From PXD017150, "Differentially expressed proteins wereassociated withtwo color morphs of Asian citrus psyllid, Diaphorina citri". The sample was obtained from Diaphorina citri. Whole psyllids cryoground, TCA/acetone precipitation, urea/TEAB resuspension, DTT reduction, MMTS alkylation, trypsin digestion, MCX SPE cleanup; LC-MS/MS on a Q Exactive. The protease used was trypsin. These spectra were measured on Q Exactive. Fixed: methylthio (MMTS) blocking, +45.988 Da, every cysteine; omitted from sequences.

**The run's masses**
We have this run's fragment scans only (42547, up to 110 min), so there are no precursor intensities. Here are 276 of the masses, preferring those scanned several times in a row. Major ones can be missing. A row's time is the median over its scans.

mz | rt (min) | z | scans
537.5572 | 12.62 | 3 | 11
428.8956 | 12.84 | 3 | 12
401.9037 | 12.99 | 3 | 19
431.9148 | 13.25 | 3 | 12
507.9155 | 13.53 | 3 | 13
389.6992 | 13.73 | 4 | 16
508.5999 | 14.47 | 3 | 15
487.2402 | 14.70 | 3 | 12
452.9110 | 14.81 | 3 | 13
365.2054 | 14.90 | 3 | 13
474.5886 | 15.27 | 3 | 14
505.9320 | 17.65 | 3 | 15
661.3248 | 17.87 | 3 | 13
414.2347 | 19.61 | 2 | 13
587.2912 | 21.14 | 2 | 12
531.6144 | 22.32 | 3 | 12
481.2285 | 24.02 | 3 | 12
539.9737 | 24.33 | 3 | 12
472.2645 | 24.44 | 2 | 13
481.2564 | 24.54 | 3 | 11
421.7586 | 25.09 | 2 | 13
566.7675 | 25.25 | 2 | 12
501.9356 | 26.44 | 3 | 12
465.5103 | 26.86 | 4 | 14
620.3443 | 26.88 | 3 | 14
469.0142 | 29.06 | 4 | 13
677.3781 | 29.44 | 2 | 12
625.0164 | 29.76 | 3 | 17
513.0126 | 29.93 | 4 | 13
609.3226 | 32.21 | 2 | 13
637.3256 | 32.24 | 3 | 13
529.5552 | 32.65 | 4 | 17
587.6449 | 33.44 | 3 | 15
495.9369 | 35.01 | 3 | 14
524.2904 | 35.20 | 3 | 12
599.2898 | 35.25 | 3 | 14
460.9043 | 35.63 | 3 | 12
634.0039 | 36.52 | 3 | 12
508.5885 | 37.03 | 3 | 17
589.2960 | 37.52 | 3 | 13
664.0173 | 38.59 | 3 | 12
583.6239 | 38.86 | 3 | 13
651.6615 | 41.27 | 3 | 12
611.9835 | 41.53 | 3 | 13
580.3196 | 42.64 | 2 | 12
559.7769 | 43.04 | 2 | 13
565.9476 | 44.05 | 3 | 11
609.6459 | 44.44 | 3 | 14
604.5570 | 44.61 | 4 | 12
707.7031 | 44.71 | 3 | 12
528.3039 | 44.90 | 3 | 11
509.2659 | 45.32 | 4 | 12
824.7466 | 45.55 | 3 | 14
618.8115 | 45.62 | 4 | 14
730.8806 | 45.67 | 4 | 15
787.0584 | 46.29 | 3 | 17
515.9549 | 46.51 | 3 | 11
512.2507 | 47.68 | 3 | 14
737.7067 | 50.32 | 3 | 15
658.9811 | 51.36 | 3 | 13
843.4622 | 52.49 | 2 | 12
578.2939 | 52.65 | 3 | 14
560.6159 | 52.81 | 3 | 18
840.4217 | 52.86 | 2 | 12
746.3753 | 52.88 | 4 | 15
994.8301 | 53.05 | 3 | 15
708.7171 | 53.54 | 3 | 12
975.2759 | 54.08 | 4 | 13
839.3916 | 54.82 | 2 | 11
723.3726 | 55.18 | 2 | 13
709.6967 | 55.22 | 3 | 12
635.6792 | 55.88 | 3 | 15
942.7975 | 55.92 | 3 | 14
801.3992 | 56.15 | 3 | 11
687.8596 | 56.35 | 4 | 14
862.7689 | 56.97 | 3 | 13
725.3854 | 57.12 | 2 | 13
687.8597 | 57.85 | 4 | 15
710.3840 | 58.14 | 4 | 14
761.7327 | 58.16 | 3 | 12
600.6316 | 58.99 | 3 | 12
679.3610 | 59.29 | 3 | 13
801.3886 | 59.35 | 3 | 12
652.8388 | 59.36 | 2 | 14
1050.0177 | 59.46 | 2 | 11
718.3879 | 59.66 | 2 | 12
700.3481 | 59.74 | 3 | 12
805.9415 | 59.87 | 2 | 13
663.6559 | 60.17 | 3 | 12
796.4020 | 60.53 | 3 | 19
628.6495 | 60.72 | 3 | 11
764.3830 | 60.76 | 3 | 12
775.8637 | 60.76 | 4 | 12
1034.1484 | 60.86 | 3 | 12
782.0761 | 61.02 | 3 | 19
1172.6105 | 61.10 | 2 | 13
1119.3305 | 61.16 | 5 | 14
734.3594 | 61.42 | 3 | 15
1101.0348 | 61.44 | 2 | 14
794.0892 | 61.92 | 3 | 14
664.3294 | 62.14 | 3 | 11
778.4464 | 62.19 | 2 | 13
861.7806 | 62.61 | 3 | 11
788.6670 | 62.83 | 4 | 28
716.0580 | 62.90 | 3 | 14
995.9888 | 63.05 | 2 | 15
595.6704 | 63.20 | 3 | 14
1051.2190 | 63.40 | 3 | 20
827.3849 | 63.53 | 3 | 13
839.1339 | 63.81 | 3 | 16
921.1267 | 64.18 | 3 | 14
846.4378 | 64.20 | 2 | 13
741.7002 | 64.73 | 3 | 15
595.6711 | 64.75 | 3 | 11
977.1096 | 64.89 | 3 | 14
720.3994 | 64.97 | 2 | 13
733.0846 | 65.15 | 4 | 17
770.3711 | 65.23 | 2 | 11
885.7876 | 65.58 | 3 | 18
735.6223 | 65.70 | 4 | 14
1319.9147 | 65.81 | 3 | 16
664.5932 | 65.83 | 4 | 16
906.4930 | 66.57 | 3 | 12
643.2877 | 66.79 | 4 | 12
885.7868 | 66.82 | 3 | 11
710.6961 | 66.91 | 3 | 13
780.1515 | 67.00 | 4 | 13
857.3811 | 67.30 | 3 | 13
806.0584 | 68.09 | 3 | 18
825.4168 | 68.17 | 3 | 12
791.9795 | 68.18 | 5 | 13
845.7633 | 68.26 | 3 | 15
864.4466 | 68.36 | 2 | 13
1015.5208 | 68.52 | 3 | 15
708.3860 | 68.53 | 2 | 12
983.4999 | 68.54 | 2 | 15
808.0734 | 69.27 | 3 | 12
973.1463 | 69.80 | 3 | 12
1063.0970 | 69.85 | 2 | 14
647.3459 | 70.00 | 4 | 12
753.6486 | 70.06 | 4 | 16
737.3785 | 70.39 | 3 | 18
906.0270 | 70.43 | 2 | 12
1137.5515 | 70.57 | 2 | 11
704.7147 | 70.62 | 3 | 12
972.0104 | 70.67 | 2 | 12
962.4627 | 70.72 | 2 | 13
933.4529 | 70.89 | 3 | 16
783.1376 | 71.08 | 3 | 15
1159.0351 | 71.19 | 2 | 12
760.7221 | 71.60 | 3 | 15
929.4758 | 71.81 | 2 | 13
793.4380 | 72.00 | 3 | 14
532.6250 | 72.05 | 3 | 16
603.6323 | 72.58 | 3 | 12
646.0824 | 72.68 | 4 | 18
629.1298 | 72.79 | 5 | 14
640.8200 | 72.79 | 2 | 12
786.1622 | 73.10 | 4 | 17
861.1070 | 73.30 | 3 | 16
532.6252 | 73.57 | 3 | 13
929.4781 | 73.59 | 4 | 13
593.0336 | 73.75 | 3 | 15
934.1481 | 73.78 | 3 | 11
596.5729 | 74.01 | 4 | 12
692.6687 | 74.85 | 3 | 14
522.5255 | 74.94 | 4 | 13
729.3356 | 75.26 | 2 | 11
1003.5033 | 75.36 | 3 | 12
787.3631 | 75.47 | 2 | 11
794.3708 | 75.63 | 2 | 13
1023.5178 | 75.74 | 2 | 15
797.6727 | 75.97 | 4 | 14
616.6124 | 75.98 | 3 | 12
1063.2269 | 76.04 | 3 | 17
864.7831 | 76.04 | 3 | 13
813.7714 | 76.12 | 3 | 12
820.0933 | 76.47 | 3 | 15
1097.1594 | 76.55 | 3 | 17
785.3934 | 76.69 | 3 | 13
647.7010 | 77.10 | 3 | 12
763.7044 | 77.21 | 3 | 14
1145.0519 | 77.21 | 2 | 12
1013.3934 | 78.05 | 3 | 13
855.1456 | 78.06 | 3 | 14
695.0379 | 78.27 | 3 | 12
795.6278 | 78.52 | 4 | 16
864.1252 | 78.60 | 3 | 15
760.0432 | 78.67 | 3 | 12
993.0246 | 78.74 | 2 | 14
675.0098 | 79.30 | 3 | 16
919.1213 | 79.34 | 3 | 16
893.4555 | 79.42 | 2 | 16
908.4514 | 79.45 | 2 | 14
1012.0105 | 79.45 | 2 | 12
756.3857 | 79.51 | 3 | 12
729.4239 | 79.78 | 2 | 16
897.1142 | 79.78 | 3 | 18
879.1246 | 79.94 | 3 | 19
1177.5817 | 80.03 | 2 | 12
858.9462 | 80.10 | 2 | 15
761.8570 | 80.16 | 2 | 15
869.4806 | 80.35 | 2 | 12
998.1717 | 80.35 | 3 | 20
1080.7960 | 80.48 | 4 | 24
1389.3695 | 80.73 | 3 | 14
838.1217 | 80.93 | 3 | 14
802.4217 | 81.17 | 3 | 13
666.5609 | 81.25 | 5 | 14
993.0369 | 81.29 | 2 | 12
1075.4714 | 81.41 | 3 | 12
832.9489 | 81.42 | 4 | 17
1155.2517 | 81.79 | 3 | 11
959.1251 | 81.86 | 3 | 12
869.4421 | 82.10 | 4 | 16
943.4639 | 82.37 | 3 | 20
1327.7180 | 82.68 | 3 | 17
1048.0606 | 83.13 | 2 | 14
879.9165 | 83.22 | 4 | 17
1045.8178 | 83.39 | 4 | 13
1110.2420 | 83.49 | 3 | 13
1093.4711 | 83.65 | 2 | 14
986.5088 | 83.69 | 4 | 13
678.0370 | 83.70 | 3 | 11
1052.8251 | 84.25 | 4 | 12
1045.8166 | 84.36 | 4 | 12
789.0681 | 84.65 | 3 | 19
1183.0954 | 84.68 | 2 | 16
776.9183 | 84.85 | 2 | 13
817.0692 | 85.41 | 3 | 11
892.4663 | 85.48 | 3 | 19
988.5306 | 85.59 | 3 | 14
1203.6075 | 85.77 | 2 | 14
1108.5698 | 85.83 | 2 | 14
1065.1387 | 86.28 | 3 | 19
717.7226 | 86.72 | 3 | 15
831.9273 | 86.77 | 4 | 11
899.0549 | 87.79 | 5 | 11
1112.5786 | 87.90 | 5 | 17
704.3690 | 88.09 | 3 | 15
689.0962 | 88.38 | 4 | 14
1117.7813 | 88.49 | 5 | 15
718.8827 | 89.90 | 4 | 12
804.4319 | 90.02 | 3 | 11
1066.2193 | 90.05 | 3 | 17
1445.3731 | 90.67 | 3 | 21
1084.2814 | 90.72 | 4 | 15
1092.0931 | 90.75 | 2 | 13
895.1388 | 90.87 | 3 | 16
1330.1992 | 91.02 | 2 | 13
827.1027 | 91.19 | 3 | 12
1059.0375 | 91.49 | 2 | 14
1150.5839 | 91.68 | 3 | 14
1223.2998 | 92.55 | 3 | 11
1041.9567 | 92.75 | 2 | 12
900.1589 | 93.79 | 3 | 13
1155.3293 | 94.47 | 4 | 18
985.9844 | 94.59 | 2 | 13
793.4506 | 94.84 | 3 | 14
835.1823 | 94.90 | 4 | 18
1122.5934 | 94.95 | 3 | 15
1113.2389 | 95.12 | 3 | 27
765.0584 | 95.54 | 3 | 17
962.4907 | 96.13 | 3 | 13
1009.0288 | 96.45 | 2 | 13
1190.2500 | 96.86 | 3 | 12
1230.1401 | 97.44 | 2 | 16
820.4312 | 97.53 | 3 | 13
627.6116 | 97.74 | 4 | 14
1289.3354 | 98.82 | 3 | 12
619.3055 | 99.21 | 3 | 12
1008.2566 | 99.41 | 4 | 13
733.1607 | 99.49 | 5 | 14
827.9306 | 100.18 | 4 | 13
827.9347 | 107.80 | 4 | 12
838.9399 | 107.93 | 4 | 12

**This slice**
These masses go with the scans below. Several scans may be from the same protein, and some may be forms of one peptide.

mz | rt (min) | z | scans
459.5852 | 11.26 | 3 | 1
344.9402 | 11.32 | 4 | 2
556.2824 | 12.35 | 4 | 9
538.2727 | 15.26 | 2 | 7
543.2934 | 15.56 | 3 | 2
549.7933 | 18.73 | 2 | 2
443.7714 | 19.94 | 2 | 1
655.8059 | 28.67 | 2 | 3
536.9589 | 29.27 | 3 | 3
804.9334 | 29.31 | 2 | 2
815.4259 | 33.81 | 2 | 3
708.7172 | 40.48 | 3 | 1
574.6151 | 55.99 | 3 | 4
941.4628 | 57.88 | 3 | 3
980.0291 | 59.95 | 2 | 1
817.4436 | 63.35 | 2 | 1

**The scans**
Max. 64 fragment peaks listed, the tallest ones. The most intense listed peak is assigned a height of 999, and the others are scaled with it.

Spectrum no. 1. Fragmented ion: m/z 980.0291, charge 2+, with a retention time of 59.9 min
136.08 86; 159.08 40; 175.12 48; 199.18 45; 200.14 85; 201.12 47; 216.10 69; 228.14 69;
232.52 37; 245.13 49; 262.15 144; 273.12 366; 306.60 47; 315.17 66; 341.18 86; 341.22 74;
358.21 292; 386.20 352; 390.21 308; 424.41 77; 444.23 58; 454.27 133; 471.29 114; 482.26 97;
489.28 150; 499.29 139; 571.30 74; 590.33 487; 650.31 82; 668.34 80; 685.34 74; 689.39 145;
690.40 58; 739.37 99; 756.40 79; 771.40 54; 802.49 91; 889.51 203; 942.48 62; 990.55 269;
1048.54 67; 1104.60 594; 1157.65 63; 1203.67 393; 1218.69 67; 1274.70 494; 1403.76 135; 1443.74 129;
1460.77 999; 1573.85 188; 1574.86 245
Suggested sequence: ASNLLGEAVNTSLVTVQSR 99%
Protein: LOW QUALITY PROTEIN: titin (LOC103524768, A0A3Q0IN52)
Assigned peaks:
175.12	y1
262.15	y2
390.21	y3
489.28	y4
590.33	y5
689.39	y6
802.49	y7
889.51	y8
990.55	y9
1104.60	y10
1203.67	y11
1274.70	y12
1403.76	y13
1460.77	y14
1573.85	y15
159.08	b2
273.12	b3
386.20	b4
499.29	b5
685.34	b7
756.40	b8
1443.74	y14-NH3
482.26	b5-NH3
668.34	b7-NH3
739.37	b8-NH3
245.13	a3
358.21	a4
471.29	a5
200.14	internal-NL-CO
201.12	internal-SL
216.10	internal-NT
228.14	internal-NL
315.17	internal-SNL
341.22	internal-NLL
1574.86	y15 13C

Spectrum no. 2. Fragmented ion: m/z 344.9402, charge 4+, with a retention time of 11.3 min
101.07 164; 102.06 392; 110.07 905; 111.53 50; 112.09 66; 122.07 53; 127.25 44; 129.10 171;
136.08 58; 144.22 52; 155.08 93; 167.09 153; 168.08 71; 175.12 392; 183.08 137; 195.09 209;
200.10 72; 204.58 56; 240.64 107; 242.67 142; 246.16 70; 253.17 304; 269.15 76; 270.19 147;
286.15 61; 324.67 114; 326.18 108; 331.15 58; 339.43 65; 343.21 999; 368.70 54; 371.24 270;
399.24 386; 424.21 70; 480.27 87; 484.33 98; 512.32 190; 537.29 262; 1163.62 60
Suggested sequence: IRELEAQGHPAR 99%
Protein: LOW QUALITY PROTEIN: titin (LOC103524768, A0A3Q0IN52)
Assigned peaks:
175.12	y1
246.16	y2
343.21	y3
480.27	y4
240.64	y4++
537.29	y5
269.15	y5++
368.70	y7++
270.19	b2
399.24	b3
512.32	b4
326.18	y3-NH3
324.67	y6-NH3++
424.21	y8-H2O++
253.17	b2-NH3
371.24	a3
484.33	a4
167.09	internal-GH-CO
195.09	internal-GH
200.10	internal-AQ
286.15	internal-RE
101.07	imm. Q
102.06	imm. E
110.07	imm. H
112.09	imm. R-NH3

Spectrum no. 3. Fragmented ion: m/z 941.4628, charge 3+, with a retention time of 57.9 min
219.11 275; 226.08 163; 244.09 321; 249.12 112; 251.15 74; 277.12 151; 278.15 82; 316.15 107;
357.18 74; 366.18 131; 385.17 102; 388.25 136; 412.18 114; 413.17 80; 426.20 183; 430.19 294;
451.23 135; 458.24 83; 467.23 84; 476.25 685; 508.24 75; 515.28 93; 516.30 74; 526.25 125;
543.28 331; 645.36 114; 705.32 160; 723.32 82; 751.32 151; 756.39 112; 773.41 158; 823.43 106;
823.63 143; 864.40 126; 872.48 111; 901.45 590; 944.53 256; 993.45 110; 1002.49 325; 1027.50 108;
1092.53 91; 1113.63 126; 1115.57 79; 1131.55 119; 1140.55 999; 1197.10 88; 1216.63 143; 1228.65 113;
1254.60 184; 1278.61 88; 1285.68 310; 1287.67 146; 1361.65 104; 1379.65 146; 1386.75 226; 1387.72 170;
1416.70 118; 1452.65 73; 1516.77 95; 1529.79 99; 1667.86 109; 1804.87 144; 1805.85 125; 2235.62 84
Suggested sequence: SVENLPEGQMAHLEATLTPVNDPTMK 99%
Protein: LOW QUALITY PROTEIN: titin (LOC103524768, A0A3Q0IN52)
Assigned peaks:
278.15	y2
476.25	y4
705.32	y6
901.45	y8
451.23	y8++
1002.49	y9
1115.57	y10
1216.63	y11
1287.67	y12
1416.70	y13
1529.79	y14
1027.50	y19++
1140.55	y21++
1197.10	y22++
316.15	b3
430.19	b4
543.28	b5
458.24	y4-H2O
756.39	y14-H2O++
1131.55	y21-H2O++
412.18	b4-H2O
413.17	b4-NH3
526.25	b5-NH3
515.28	a5
226.08	internal-EN-H2O
244.09	internal-EN
251.15	internal-HL
357.18	internal-ENL
426.20	internal-PVND

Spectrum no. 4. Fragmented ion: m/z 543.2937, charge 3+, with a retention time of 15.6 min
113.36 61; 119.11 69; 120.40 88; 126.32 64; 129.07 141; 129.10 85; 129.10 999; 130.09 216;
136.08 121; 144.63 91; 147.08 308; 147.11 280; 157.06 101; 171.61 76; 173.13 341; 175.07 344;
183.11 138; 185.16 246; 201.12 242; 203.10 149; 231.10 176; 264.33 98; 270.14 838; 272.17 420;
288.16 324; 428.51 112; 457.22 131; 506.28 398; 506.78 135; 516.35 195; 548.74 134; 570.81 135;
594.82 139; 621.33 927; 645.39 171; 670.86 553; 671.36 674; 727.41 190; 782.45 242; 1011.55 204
Suggested sequence: SSIVTETQHEGALKK 99%
Protein: LOW QUALITY PROTEIN: titin (LOC103524768, A0A3Q0IN52)
Assigned peaks:
147.11	y1
516.35	y5
645.39	y6
782.45	y7
1011.55	y9
506.28	y9++
570.81	y10++
621.33	y11++
670.86	y12++
727.41	y13++
175.07	b2
288.16	b3
129.10	y1-H2O
130.09	y1-NH3
157.06	b2-H2O
270.14	b3-H2O
147.08	a2
129.07	internal-GA
173.13	internal-SI-CO
183.11	internal-SI-H2O
201.12	internal-SI
203.10	internal-TE-CO
231.10	internal-TE
671.36	y12++ 13C

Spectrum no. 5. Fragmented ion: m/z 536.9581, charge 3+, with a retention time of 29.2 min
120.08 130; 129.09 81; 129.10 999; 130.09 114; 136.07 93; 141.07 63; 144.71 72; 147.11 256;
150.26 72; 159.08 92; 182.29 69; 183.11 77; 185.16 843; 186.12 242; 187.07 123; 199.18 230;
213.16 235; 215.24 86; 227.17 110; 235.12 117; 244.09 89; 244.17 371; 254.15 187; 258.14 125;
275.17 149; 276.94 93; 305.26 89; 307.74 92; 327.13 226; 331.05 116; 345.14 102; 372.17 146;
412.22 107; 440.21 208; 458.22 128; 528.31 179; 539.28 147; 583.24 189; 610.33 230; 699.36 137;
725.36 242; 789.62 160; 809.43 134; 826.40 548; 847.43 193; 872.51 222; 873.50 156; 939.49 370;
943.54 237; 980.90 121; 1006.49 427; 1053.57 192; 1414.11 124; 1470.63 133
Suggested sequence: VIGEGTIITDTQHPK 99%
Protein: LOW QUALITY PROTEIN: titin (LOC103524768, A0A3Q0IN52)
Assigned peaks:
147.11	y1
244.17	y2
610.33	y5
725.36	y6
826.40	y7
939.49	y8
213.16	b2
129.10	y1-H2O
130.09	y1-NH3
539.28	b6-H2O
185.16	a2
244.09	internal-GEG
327.13	internal-DTQ-H2O
345.14	internal-DTQ

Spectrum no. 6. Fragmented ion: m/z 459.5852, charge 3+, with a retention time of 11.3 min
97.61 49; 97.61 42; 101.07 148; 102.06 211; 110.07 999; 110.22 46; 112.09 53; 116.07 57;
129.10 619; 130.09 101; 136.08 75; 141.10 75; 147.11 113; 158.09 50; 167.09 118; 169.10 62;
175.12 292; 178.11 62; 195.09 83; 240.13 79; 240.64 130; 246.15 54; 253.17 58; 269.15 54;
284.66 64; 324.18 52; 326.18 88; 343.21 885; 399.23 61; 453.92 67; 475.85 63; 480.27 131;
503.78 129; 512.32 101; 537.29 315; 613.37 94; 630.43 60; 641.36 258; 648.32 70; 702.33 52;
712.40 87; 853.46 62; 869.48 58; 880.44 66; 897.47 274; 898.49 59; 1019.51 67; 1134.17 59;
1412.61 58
The same neutral mass as scan 2, at another charge and at about the same time. The peaks in common include that scan's b4, y1, y2, y3, y4, y4++, y5 and y5++.
Suggested sequence: IRELEAQGHPAR 99%
Protein: LOW QUALITY PROTEIN: titin (LOC103524768, A0A3Q0IN52)
Assigned peaks:
175.12	y1
246.15	y2
343.21	y3
480.27	y4
240.64	y4++
537.29	y5
269.15	y5++
399.23	b3
512.32	b4
641.36	b5
712.40	b6
897.47	b8
158.09	y1-NH3
326.18	y3-NH3
648.32	y6-NH3
253.17	b2-NH3
613.37	a5
869.48	a8
453.92	precursor-NH3+++
141.10	internal-PA-CO
167.09	internal-GH-CO
169.10	internal-PA
195.09	internal-GH
101.07	imm. Q
102.06	imm. E
110.07	imm. H
112.09	imm. R-NH3

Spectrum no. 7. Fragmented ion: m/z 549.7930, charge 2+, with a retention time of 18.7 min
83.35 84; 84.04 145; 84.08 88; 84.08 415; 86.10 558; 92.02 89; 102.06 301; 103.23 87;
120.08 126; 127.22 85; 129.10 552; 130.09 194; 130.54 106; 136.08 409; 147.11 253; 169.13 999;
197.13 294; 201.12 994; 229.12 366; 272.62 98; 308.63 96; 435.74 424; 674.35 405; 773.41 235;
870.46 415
Suggested sequence: VEPVNDANLK 90%
Protein: LOW QUALITY PROTEIN: titin (LOC103524768, A0A3Q0IN52)
Assigned peaks:
147.11	y1
674.35	y6
773.41	y7
870.46	y8
435.74	y8++
229.12	b2
129.10	y1-H2O
130.09	y1-NH3
201.12	a2
169.13	internal-PV-CO
197.13	internal-PV
84.04	imm. E-H2O
84.08	imm. K-NH3
86.10	imm. L/I
102.06	imm. E

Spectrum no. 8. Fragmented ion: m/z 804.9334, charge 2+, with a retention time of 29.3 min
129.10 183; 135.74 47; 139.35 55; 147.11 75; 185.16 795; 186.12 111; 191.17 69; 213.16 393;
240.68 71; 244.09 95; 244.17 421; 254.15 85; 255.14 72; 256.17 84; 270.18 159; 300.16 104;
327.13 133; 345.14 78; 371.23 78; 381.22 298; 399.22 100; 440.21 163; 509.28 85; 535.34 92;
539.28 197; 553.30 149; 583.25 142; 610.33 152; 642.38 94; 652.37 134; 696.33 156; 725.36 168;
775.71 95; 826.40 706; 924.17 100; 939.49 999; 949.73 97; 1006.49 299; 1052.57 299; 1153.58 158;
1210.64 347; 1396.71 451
The same neutral mass as scan 5, at another charge and at about the same time. The peaks in common include scan 5's b2, y1, y2, y5, y6, y7 and y8.
Suggested sequence: VIGEGTIITDTQHPK 99%
Protein: LOW QUALITY PROTEIN: titin (LOC103524768, A0A3Q0IN52)
Assigned peaks:
147.11	y1
244.17	y2
381.22	y3
509.28	y4
610.33	y5
725.36	y6
826.40	y7
939.49	y8
1052.57	y9
1210.64	y11
1396.71	y13
213.16	b2
270.18	b3
399.22	b4
129.10	y1-H2O
539.28	b6-H2O
652.37	b7-H2O
185.16	a2
244.09	internal-GEG
300.16	internal-IGE

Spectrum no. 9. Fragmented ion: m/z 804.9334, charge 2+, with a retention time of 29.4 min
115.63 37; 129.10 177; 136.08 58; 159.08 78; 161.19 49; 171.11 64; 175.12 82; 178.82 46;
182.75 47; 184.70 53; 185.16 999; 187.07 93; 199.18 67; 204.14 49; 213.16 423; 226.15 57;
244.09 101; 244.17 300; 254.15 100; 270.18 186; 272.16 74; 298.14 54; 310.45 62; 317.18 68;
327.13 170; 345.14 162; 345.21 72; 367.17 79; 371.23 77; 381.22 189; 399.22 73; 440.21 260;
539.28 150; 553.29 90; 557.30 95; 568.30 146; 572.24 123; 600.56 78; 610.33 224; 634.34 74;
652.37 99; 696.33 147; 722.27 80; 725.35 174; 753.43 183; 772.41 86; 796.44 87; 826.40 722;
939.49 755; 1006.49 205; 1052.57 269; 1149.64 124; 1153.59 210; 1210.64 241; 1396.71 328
The same precursor as scan 8 and at about the same time. Recurring here: that scan's y3, y5, y6, y7, y8, y9, y11 and y13.
Suggested sequence: VIGEGTIITDTQHPK 99%
Protein: LOW QUALITY PROTEIN: titin (LOC103524768, A0A3Q0IN52)
Assigned peaks:
244.17	y2
381.22	y3
610.33	y5
725.35	y6
826.40	y7
939.49	y8
1052.57	y9
1210.64	y11
1396.71	y13
213.16	b2
270.18	b3
399.22	b4
557.30	b6
129.10	y1-H2O
226.15	y2-H2O
568.30	y10-H2O++
539.28	b6-H2O
652.37	b7-H2O
185.16	a2
371.23	a4
159.08	internal-GT
171.11	internal-IG
187.07	internal-GE
244.09	internal-GEG
254.15	internal-GTI-H2O
272.16	internal-GTI
327.13	internal-DTQ-H2O
345.14	internal-DTQ
367.17	internal-TQH

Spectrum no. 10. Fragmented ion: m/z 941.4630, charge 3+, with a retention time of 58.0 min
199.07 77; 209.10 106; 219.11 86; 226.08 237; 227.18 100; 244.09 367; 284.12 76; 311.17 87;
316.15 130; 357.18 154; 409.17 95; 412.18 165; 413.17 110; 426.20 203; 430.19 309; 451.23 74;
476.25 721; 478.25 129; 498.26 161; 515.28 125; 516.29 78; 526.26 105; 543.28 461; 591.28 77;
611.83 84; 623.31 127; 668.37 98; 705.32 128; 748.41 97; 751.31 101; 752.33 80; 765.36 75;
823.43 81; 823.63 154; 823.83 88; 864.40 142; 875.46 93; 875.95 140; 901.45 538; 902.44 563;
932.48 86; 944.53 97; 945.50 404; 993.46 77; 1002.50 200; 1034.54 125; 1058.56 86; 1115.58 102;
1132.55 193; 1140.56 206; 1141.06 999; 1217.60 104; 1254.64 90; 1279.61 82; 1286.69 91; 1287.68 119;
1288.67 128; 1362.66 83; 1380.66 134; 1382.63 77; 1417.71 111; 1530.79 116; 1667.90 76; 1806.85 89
The same precursor as scan 3 and at about the same time. The peaks in common include scan 3's y4, y6, y8, y8++, y9, y10, y12 and y21++.
Suggested sequence: SVENLPEGQMAHLEATLTPVNDPTMK 90%
Protein: LOW QUALITY PROTEIN: titin (LOC103524768, A0A3Q0IN52)
Assigned peaks:
476.25	y4
591.28	y5
705.32	y6
901.45	y8
451.23	y8++
1002.50	y9
1115.58	y10
1287.68	y12
1140.56	y21++
316.15	b3
430.19	b4
543.28	b5
412.18	b4-H2O
413.17	b4-NH3
526.26	b5-NH3
623.31	b6-NH3
902.44	b17-NH3++
284.12	internal-PEG
311.17	internal-PVN
357.18	internal-ENL
426.20	internal-PVND
1288.67	y12 13C

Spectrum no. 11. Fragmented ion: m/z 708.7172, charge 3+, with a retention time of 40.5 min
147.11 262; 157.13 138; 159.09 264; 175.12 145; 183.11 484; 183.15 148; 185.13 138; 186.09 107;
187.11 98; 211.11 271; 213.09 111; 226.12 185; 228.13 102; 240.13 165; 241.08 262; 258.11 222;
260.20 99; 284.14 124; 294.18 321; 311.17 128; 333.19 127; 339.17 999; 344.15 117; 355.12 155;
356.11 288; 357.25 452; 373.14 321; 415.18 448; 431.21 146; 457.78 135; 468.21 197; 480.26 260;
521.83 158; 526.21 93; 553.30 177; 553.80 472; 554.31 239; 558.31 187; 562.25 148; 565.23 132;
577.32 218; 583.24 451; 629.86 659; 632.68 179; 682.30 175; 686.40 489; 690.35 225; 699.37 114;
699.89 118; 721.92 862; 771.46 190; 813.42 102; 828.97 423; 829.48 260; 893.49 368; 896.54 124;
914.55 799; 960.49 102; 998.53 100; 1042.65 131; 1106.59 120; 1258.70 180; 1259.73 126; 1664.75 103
Suggested sequence: (-17.03)-QVQEDVAISEKPQFGKPLK 99%
Protein: LOW QUALITY PROTEIN: titin (LOC103524768, A0A3Q0IN52)
Assigned peaks:
147.11	y1
260.20	y2
357.25	y3
914.55	y8
457.78	y8++
1042.65	y9
521.83	y9++
629.86	y11++
686.40	y12++
721.92	y13++
771.46	y14++
828.97	y15++
893.49	y16++
211.11	b2
339.17	b3
468.21	b4
583.24	b5
682.30	b6
998.53	y18-NH3++
565.23	b5-H2O
183.11	a2
311.17	a3
157.13	internal-AI-CO
185.13	internal-AI
226.12	internal-PQ
228.13	internal-VQ
258.11	internal-QE
333.19	internal-FGK
344.15	internal-EDV
355.12	internal-QED-H2O
373.14	internal-QED
415.18	internal-EDVA
558.31	internal-PQFGK

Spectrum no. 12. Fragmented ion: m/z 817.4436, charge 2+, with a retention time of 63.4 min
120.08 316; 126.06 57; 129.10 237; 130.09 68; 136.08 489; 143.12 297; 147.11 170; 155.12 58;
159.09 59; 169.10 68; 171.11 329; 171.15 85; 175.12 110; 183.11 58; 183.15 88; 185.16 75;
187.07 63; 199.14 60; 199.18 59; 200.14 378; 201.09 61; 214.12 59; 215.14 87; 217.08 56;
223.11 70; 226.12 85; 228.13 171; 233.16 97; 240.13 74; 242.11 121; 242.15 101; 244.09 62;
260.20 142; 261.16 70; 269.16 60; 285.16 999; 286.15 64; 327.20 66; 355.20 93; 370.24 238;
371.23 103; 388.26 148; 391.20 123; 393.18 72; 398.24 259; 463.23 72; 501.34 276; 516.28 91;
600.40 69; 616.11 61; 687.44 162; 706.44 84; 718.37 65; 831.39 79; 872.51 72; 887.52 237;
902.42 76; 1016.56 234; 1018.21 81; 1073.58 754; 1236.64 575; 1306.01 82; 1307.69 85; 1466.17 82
Suggested sequence: AVNLYGEAESVIQLK 99%
Protein: LOW QUALITY PROTEIN: titin (LOC103524768, A0A3Q0IN52)
Assigned peaks:
147.11	y1
260.20	y2
388.26	y3
501.34	y4
600.40	y5
687.44	y6
887.52	y8
1016.56	y9
1073.58	y10
1236.64	y11
171.11	b2
285.16	b3
398.24	b4
129.10	y1-H2O
130.09	y1-NH3
370.24	y3-H2O
371.23	y3-NH3
143.12	a2
187.07	internal-GE
200.14	internal-NL-CO
201.09	internal-EA
214.12	internal-VN
217.08	internal-ES
228.13	internal-NL
242.15	internal-IQ
327.20	internal-VNL
391.20	internal-NLY
136.08	imm. Y

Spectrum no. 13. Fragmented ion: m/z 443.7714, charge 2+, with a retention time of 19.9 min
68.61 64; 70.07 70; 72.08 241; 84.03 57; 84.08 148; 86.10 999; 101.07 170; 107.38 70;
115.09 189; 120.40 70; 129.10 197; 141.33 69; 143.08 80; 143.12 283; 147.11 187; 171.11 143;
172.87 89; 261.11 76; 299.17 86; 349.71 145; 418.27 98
Suggested sequence: LGQAVSALK 65%
Protein: LOW QUALITY PROTEIN: titin (LOC103524768, A0A3Q0IN52), if the peptide is right
Assigned peaks:
147.11	y1
418.27	y4
171.11	b2
299.17	b3
129.10	y1-H2O
349.71	y7-H2O++
143.12	a2
72.08	imm. V
84.08	imm. K-NH3
86.10	imm. L/I
101.07	imm. Q

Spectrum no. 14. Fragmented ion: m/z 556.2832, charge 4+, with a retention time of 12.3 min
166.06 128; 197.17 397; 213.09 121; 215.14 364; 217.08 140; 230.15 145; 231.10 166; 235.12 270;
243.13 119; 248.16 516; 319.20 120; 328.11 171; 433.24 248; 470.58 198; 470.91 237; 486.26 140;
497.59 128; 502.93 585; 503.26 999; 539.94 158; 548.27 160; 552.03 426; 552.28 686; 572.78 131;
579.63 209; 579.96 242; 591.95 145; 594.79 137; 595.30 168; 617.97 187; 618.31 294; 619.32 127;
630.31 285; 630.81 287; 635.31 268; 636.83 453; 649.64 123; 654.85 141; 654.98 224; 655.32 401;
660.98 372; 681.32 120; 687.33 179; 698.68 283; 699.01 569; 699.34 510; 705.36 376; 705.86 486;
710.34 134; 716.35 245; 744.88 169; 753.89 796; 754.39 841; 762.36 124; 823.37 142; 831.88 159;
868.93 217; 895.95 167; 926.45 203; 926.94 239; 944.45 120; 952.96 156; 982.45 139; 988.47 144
Suggested sequence: KLEDTEPHKRPEVDDNATK 99%
Protein: LOW QUALITY PROTEIN: titin (LOC103524768, A0A3Q0IN52)
Assigned peaks:
248.16	y2
319.20	y3
433.24	y4
548.27	y5
762.36	y7
988.47	y9
572.78	y10++
636.83	y11++
705.36	y12++
470.58	y12+++
753.89	y13++
502.93	y13+++
868.93	y15++
579.63	y15+++
926.45	y16++
617.97	y16+++
660.98	y17+++
698.68	y18+++
486.26	b4
716.35	b6
635.31	b16+++
230.15	y2-H2O
744.88	y13-H2O++
982.45	y17-NH3++
235.12	b4-NH3++
552.03	precursor-NH3++++
213.09	internal-TE-H2O
215.14	internal-LE-CO
217.08	internal-DT
231.10	internal-TE
243.13	internal-LE
470.91	y12+++ 13C
503.26	y13+++ 13C
552.28	precursor-NH3++++ 13C
579.96	y15+++ 13C
618.31	y16+++ 13C
699.01	y18+++ 13C
705.86	y12++ 13C
754.39	y13++ 13C

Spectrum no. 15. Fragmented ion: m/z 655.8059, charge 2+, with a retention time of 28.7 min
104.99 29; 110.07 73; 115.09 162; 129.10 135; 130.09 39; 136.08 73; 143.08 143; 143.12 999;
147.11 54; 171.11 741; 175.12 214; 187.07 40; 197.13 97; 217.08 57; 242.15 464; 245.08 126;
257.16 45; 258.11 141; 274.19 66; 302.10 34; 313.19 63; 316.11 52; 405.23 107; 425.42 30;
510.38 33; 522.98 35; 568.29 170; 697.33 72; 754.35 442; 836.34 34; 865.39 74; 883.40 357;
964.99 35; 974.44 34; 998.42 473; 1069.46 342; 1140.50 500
Suggested sequence: AVAADEGEYMVR 99%
Protein: LOW QUALITY PROTEIN: titin (LOC103524768, A0A3Q0IN52)
Assigned peaks:
175.12	y1
274.19	y2
405.23	y3
568.29	y4
697.33	y5
754.35	y6
883.40	y7
998.42	y8
1069.46	y9
1140.50	y10
171.11	b2
242.15	b3
313.19	b4
257.16	y2-NH3
865.39	y7-H2O
143.12	a2
115.09	internal-AA-CO
143.08	internal-AA
187.07	internal-AD
217.08	internal-DE-CO
245.08	internal-DE
258.11	internal-AAD
302.10	internal-DEG
316.11	internal-ADE
136.08	imm. Y

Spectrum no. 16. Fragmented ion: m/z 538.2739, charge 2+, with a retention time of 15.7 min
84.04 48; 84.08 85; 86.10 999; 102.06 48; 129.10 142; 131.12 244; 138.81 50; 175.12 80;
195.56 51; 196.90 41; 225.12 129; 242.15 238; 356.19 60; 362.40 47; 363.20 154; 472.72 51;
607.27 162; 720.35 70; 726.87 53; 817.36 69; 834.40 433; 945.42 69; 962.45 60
Suggested sequence: IQNLEDTSR 99%
Protein: LOW QUALITY PROTEIN: titin (LOC103524768, A0A3Q0IN52)
Assigned peaks:
175.12	y1
363.20	y3
607.27	y5
720.35	y6
834.40	y7
962.45	y8
242.15	b2
356.19	b3
945.42	y8-NH3
472.72	y8-H2O++
225.12	b2-NH3
84.04	imm. E-H2O
86.10	imm. L/I
102.06	imm. E

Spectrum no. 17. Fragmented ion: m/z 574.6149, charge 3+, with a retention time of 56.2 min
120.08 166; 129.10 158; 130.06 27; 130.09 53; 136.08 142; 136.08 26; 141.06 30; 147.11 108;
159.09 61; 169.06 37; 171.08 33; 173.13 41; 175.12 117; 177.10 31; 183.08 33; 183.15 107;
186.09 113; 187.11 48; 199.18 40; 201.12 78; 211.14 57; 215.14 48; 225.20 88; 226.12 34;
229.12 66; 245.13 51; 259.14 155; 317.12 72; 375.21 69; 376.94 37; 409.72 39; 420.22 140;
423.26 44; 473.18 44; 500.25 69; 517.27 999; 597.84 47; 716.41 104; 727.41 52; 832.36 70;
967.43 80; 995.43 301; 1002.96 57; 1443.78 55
Suggested sequence: IDFFHN(+0.98)GYPLPSASR 65%
Protein: LOW QUALITY PROTEIN: titin (LOC103524768, A0A3Q0IN52), if the peptide is right
Assigned peaks:
175.12	y1
420.22	y4
517.27	y5
259.14	y5++
727.41	y7
229.12	b2
832.36	b7
995.43	b8
245.13	y2-NH3
201.12	a2
967.43	a8
183.15	internal-PL-CO
211.14	internal-PL
473.18	internal-HN(+0.98)GY
120.08	imm. F
136.08	imm. Y

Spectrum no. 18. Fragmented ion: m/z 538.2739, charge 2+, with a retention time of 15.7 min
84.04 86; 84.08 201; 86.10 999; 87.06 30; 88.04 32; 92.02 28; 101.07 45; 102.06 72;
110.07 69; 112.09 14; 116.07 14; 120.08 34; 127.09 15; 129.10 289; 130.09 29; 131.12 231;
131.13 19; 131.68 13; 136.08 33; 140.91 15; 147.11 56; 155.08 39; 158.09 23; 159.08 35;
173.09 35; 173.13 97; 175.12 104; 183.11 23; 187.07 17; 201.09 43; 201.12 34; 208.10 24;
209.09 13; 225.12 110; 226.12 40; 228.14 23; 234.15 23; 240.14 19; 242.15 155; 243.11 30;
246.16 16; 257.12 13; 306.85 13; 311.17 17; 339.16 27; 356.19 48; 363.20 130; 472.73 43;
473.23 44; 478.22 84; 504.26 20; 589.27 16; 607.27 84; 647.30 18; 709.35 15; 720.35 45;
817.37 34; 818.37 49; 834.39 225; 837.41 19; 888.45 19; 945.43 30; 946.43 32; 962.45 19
Same precursor as scan 16 and at about the same time. Shared peaks include that scan's b2, b3, y1, y3, y5, y6, y7 and y8.
Suggested sequence: IQNLEDTSR 99%
Protein: LOW QUALITY PROTEIN: titin (LOC103524768, A0A3Q0IN52)
Assigned peaks:
175.12	y1
363.20	y3
478.22	y4
607.27	y5
720.35	y6
834.39	y7
962.45	y8
242.15	b2
356.19	b3
158.09	y1-NH3
817.37	y7-NH3
945.43	y8-NH3
472.73	y8-H2O++
225.12	b2-NH3
339.16	b3-NH3
228.14	internal-NL
243.11	internal-QN
84.04	imm. E-H2O
86.10	imm. L/I
87.06	imm. N
88.04	imm. D
101.07	imm. Q
102.06	imm. E
112.09	imm. R-NH3
473.23	y8-H2O++ 13C
946.43	y8-NH3 13C

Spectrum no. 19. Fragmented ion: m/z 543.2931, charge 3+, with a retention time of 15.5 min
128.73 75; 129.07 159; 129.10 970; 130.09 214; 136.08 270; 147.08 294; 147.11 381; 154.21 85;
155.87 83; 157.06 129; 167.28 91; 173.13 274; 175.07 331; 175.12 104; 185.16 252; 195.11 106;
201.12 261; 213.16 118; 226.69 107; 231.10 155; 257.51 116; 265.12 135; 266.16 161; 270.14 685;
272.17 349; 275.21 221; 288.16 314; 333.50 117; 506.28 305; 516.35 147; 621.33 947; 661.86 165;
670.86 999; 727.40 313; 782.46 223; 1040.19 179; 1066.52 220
The same precursor as scan 4 and at about the same time. Recurring here: that scan's b3, y1, y5, y7, y9++, y11++, y12++ and y13++.
Suggested sequence: SSIVTETQHEGALKK 99%
Protein: LOW QUALITY PROTEIN: titin (LOC103524768, A0A3Q0IN52)
Assigned peaks:
147.11	y1
275.21	y2
516.35	y5
782.46	y7
506.28	y9++
621.33	y11++
670.86	y12++
727.40	y13++
175.07	b2
288.16	b3
129.10	y1-H2O
130.09	y1-NH3
661.86	y12-H2O++
157.06	b2-H2O
270.14	b3-H2O
147.08	a2
129.07	internal-GA
173.13	internal-SI-CO
185.16	internal-IV-CO
201.12	internal-SI
213.16	internal-IV
231.10	internal-TE

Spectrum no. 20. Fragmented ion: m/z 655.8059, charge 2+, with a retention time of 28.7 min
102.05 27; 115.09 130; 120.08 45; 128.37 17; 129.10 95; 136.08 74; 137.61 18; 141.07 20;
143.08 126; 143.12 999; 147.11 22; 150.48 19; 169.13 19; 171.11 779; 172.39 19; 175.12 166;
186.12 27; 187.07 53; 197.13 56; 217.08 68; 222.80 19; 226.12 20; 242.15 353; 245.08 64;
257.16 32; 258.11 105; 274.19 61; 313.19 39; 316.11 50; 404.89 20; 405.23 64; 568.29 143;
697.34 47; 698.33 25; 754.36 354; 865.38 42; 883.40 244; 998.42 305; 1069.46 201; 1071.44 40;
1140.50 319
Same precursor as scan 15 and at about the same time. Shared peaks include scan 15's y3, y4, y5, y6, y7, y8, y9 and y10.
Suggested sequence: AVAADEGEYMVR 99%
Protein: LOW QUALITY PROTEIN: titin (LOC103524768, A0A3Q0IN52)
Assigned peaks:
175.12	y1
274.19	y2
405.23	y3
568.29	y4
697.34	y5
754.36	y6
883.40	y7
998.42	y8
1069.46	y9
1140.50	y10
171.11	b2
242.15	b3
313.19	b4
257.16	y2-NH3
865.38	y7-H2O
143.12	a2
115.09	internal-AA-CO
143.08	internal-AA
187.07	internal-AD
217.08	internal-DE-CO
245.08	internal-DE
258.11	internal-AAD
316.11	internal-ADE
102.05	imm. E
136.08	imm. Y

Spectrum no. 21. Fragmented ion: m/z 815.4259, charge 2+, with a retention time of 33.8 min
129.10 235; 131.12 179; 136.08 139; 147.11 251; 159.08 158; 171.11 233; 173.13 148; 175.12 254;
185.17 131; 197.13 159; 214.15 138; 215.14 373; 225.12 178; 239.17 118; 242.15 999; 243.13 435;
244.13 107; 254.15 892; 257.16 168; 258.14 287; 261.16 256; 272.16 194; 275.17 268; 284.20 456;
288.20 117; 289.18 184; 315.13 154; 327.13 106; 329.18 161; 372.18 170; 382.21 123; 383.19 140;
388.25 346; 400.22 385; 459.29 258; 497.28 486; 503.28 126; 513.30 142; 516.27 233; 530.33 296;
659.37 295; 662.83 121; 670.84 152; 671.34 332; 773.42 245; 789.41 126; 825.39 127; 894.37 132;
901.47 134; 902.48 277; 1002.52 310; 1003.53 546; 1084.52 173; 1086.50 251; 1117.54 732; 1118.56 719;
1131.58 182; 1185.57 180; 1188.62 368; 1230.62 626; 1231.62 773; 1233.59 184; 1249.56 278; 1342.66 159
Suggested sequence: ASLQLDTQNEAALQK 99%
Protein: LOW QUALITY PROTEIN: titin (LOC103524768, A0A3Q0IN52)
Assigned peaks:
147.11	y1
275.17	y2
388.25	y3
459.29	y4
530.33	y5
659.37	y6
773.42	y7
901.47	y8
1002.52	y9
1117.54	y10
1230.62	y11
159.08	b2
272.16	b3
400.22	b4
513.30	b5
129.10	y1-H2O
257.16	y2-H2O
258.14	y2-NH3
670.84	y12-H2O++
254.15	b3-H2O
382.21	b4-H2O
383.19	b4-NH3
315.13	internal-NEA
329.18	internal-SLQ
1231.62	y11 13C

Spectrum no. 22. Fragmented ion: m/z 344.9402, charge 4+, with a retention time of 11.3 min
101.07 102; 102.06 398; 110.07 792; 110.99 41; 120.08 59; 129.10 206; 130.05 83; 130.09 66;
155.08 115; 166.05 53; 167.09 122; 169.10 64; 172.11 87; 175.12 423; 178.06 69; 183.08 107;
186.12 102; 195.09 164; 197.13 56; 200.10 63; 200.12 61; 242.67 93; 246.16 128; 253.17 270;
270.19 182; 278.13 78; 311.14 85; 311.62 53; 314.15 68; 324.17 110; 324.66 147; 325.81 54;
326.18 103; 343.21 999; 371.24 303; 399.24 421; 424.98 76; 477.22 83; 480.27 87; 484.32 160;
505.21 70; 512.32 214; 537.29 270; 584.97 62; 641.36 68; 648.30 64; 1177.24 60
The same precursor as scan 2 and at about the same time. Recurring here: scan 2's b2, b3, b4, y1, y2, y3, y4 and y5.
Suggested sequence: IRELEAQGHPAR 99%
Protein: LOW QUALITY PROTEIN: titin (LOC103524768, A0A3Q0IN52)
Assigned peaks:
175.12	y1
246.16	y2
343.21	y3
172.11	y3++
480.27	y4
537.29	y5
270.19	b2
399.24	b3
200.12	b3++
512.32	b4
641.36	b5
326.18	y3-NH3
324.66	y6-NH3++
253.17	b2-NH3
371.24	a3
484.32	a4
167.09	internal-GH-CO
169.10	internal-PA
195.09	internal-GH
200.10	internal-AQ
101.07	imm. Q
102.06	imm. E
110.07	imm. H

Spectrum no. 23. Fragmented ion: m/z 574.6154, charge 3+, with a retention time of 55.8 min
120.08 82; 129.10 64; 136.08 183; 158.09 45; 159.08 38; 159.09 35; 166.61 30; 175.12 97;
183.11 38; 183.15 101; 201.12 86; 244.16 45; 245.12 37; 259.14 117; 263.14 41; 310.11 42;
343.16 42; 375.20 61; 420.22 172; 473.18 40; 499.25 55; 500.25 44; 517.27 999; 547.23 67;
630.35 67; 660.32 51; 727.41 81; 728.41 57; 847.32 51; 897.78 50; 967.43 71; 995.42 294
Suggested sequence: IDFFHN(+0.98)GYPLPSASR 85%
Protein: LOW QUALITY PROTEIN: titin (LOC103524768, A0A3Q0IN52)
Assigned peaks:
175.12	y1
420.22	y4
517.27	y5
259.14	y5++
727.41	y7
660.32	b5
995.42	b8
158.09	y1-NH3
245.12	y2-NH3
500.25	y5-NH3
201.12	a2
967.43	a8
159.08	internal-SA
310.11	internal-HN(+0.98)G
343.16	internal-PSAS
473.18	internal-HN(+0.98)GY
547.23	internal-DFFH
120.08	imm. F
136.08	imm. Y

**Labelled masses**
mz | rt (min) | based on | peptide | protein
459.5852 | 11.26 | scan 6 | IRELEAQGHPAR | LOW QUALITY PROTEIN: titin (A0A3Q0IN52)
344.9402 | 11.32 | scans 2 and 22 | IRELEAQGHPAR | LOW QUALITY PROTEIN: titin (A0A3Q0IN52)
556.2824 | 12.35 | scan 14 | KLEDTEPHKRPEVDDNATK | LOW QUALITY PROTEIN: titin (A0A3Q0IN52)
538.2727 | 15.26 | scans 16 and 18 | IQNLEDTSR | LOW QUALITY PROTEIN: titin (A0A3Q0IN52)
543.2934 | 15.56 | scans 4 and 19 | SSIVTETQHEGALKK | LOW QUALITY PROTEIN: titin (A0A3Q0IN52)
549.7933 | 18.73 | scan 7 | VEPVNDANLK | LOW QUALITY PROTEIN: titin (A0A3Q0IN52)
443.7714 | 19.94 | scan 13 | LGQAVSALK (uncertain) | LOW QUALITY PROTEIN: titin (A0A3Q0IN52), if the peptide is right
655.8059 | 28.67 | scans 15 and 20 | AVAADEGEYMVR | LOW QUALITY PROTEIN: titin (A0A3Q0IN52)
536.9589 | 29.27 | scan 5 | VIGEGTIITDTQHPK | LOW QUALITY PROTEIN: titin (A0A3Q0IN52)
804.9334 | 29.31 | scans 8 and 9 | VIGEGTIITDTQHPK | LOW QUALITY PROTEIN: titin (A0A3Q0IN52)
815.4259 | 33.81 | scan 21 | ASLQLDTQNEAALQK | LOW QUALITY PROTEIN: titin (A0A3Q0IN52)
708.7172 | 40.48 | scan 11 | (-17.03)-QVQEDVAISEKPQFGKPLK | LOW QUALITY PROTEIN: titin (A0A3Q0IN52)
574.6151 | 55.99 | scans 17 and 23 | IDFFHN(+0.98)GYPLPSASR | LOW QUALITY PROTEIN: titin (A0A3Q0IN52)
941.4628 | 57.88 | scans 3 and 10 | SVENLPEGQMAHLEATLTPVNDPTMK | LOW QUALITY PROTEIN: titin (A0A3Q0IN52)
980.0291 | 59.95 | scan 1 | ASNLLGEAVNTSLVTVQSR | LOW QUALITY PROTEIN: titin (A0A3Q0IN52)
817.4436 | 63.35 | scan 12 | AVNLYGEAESVIQLK | LOW QUALITY PROTEIN: titin (A0A3Q0IN52)

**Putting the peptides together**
- Scans 1, 2, 3, 4, 5, 6, 7, 8, 9, 10, 11, 12, 14, 15, 16, 18, 19, 20, 21, 22 and 23: 13 peptides of LOW QUALITY PROTEIN: titin (LOC103524768, A0A3Q0IN52). These scans cover residues 1804-1827, 1938-1952, 1965-2009, 2132-2141, 2185-2203, 2219-2230, 2274-2288, 2305-2346 and 2353-2371 of its 4619 residues. Scans 13 and 17 may belong here too.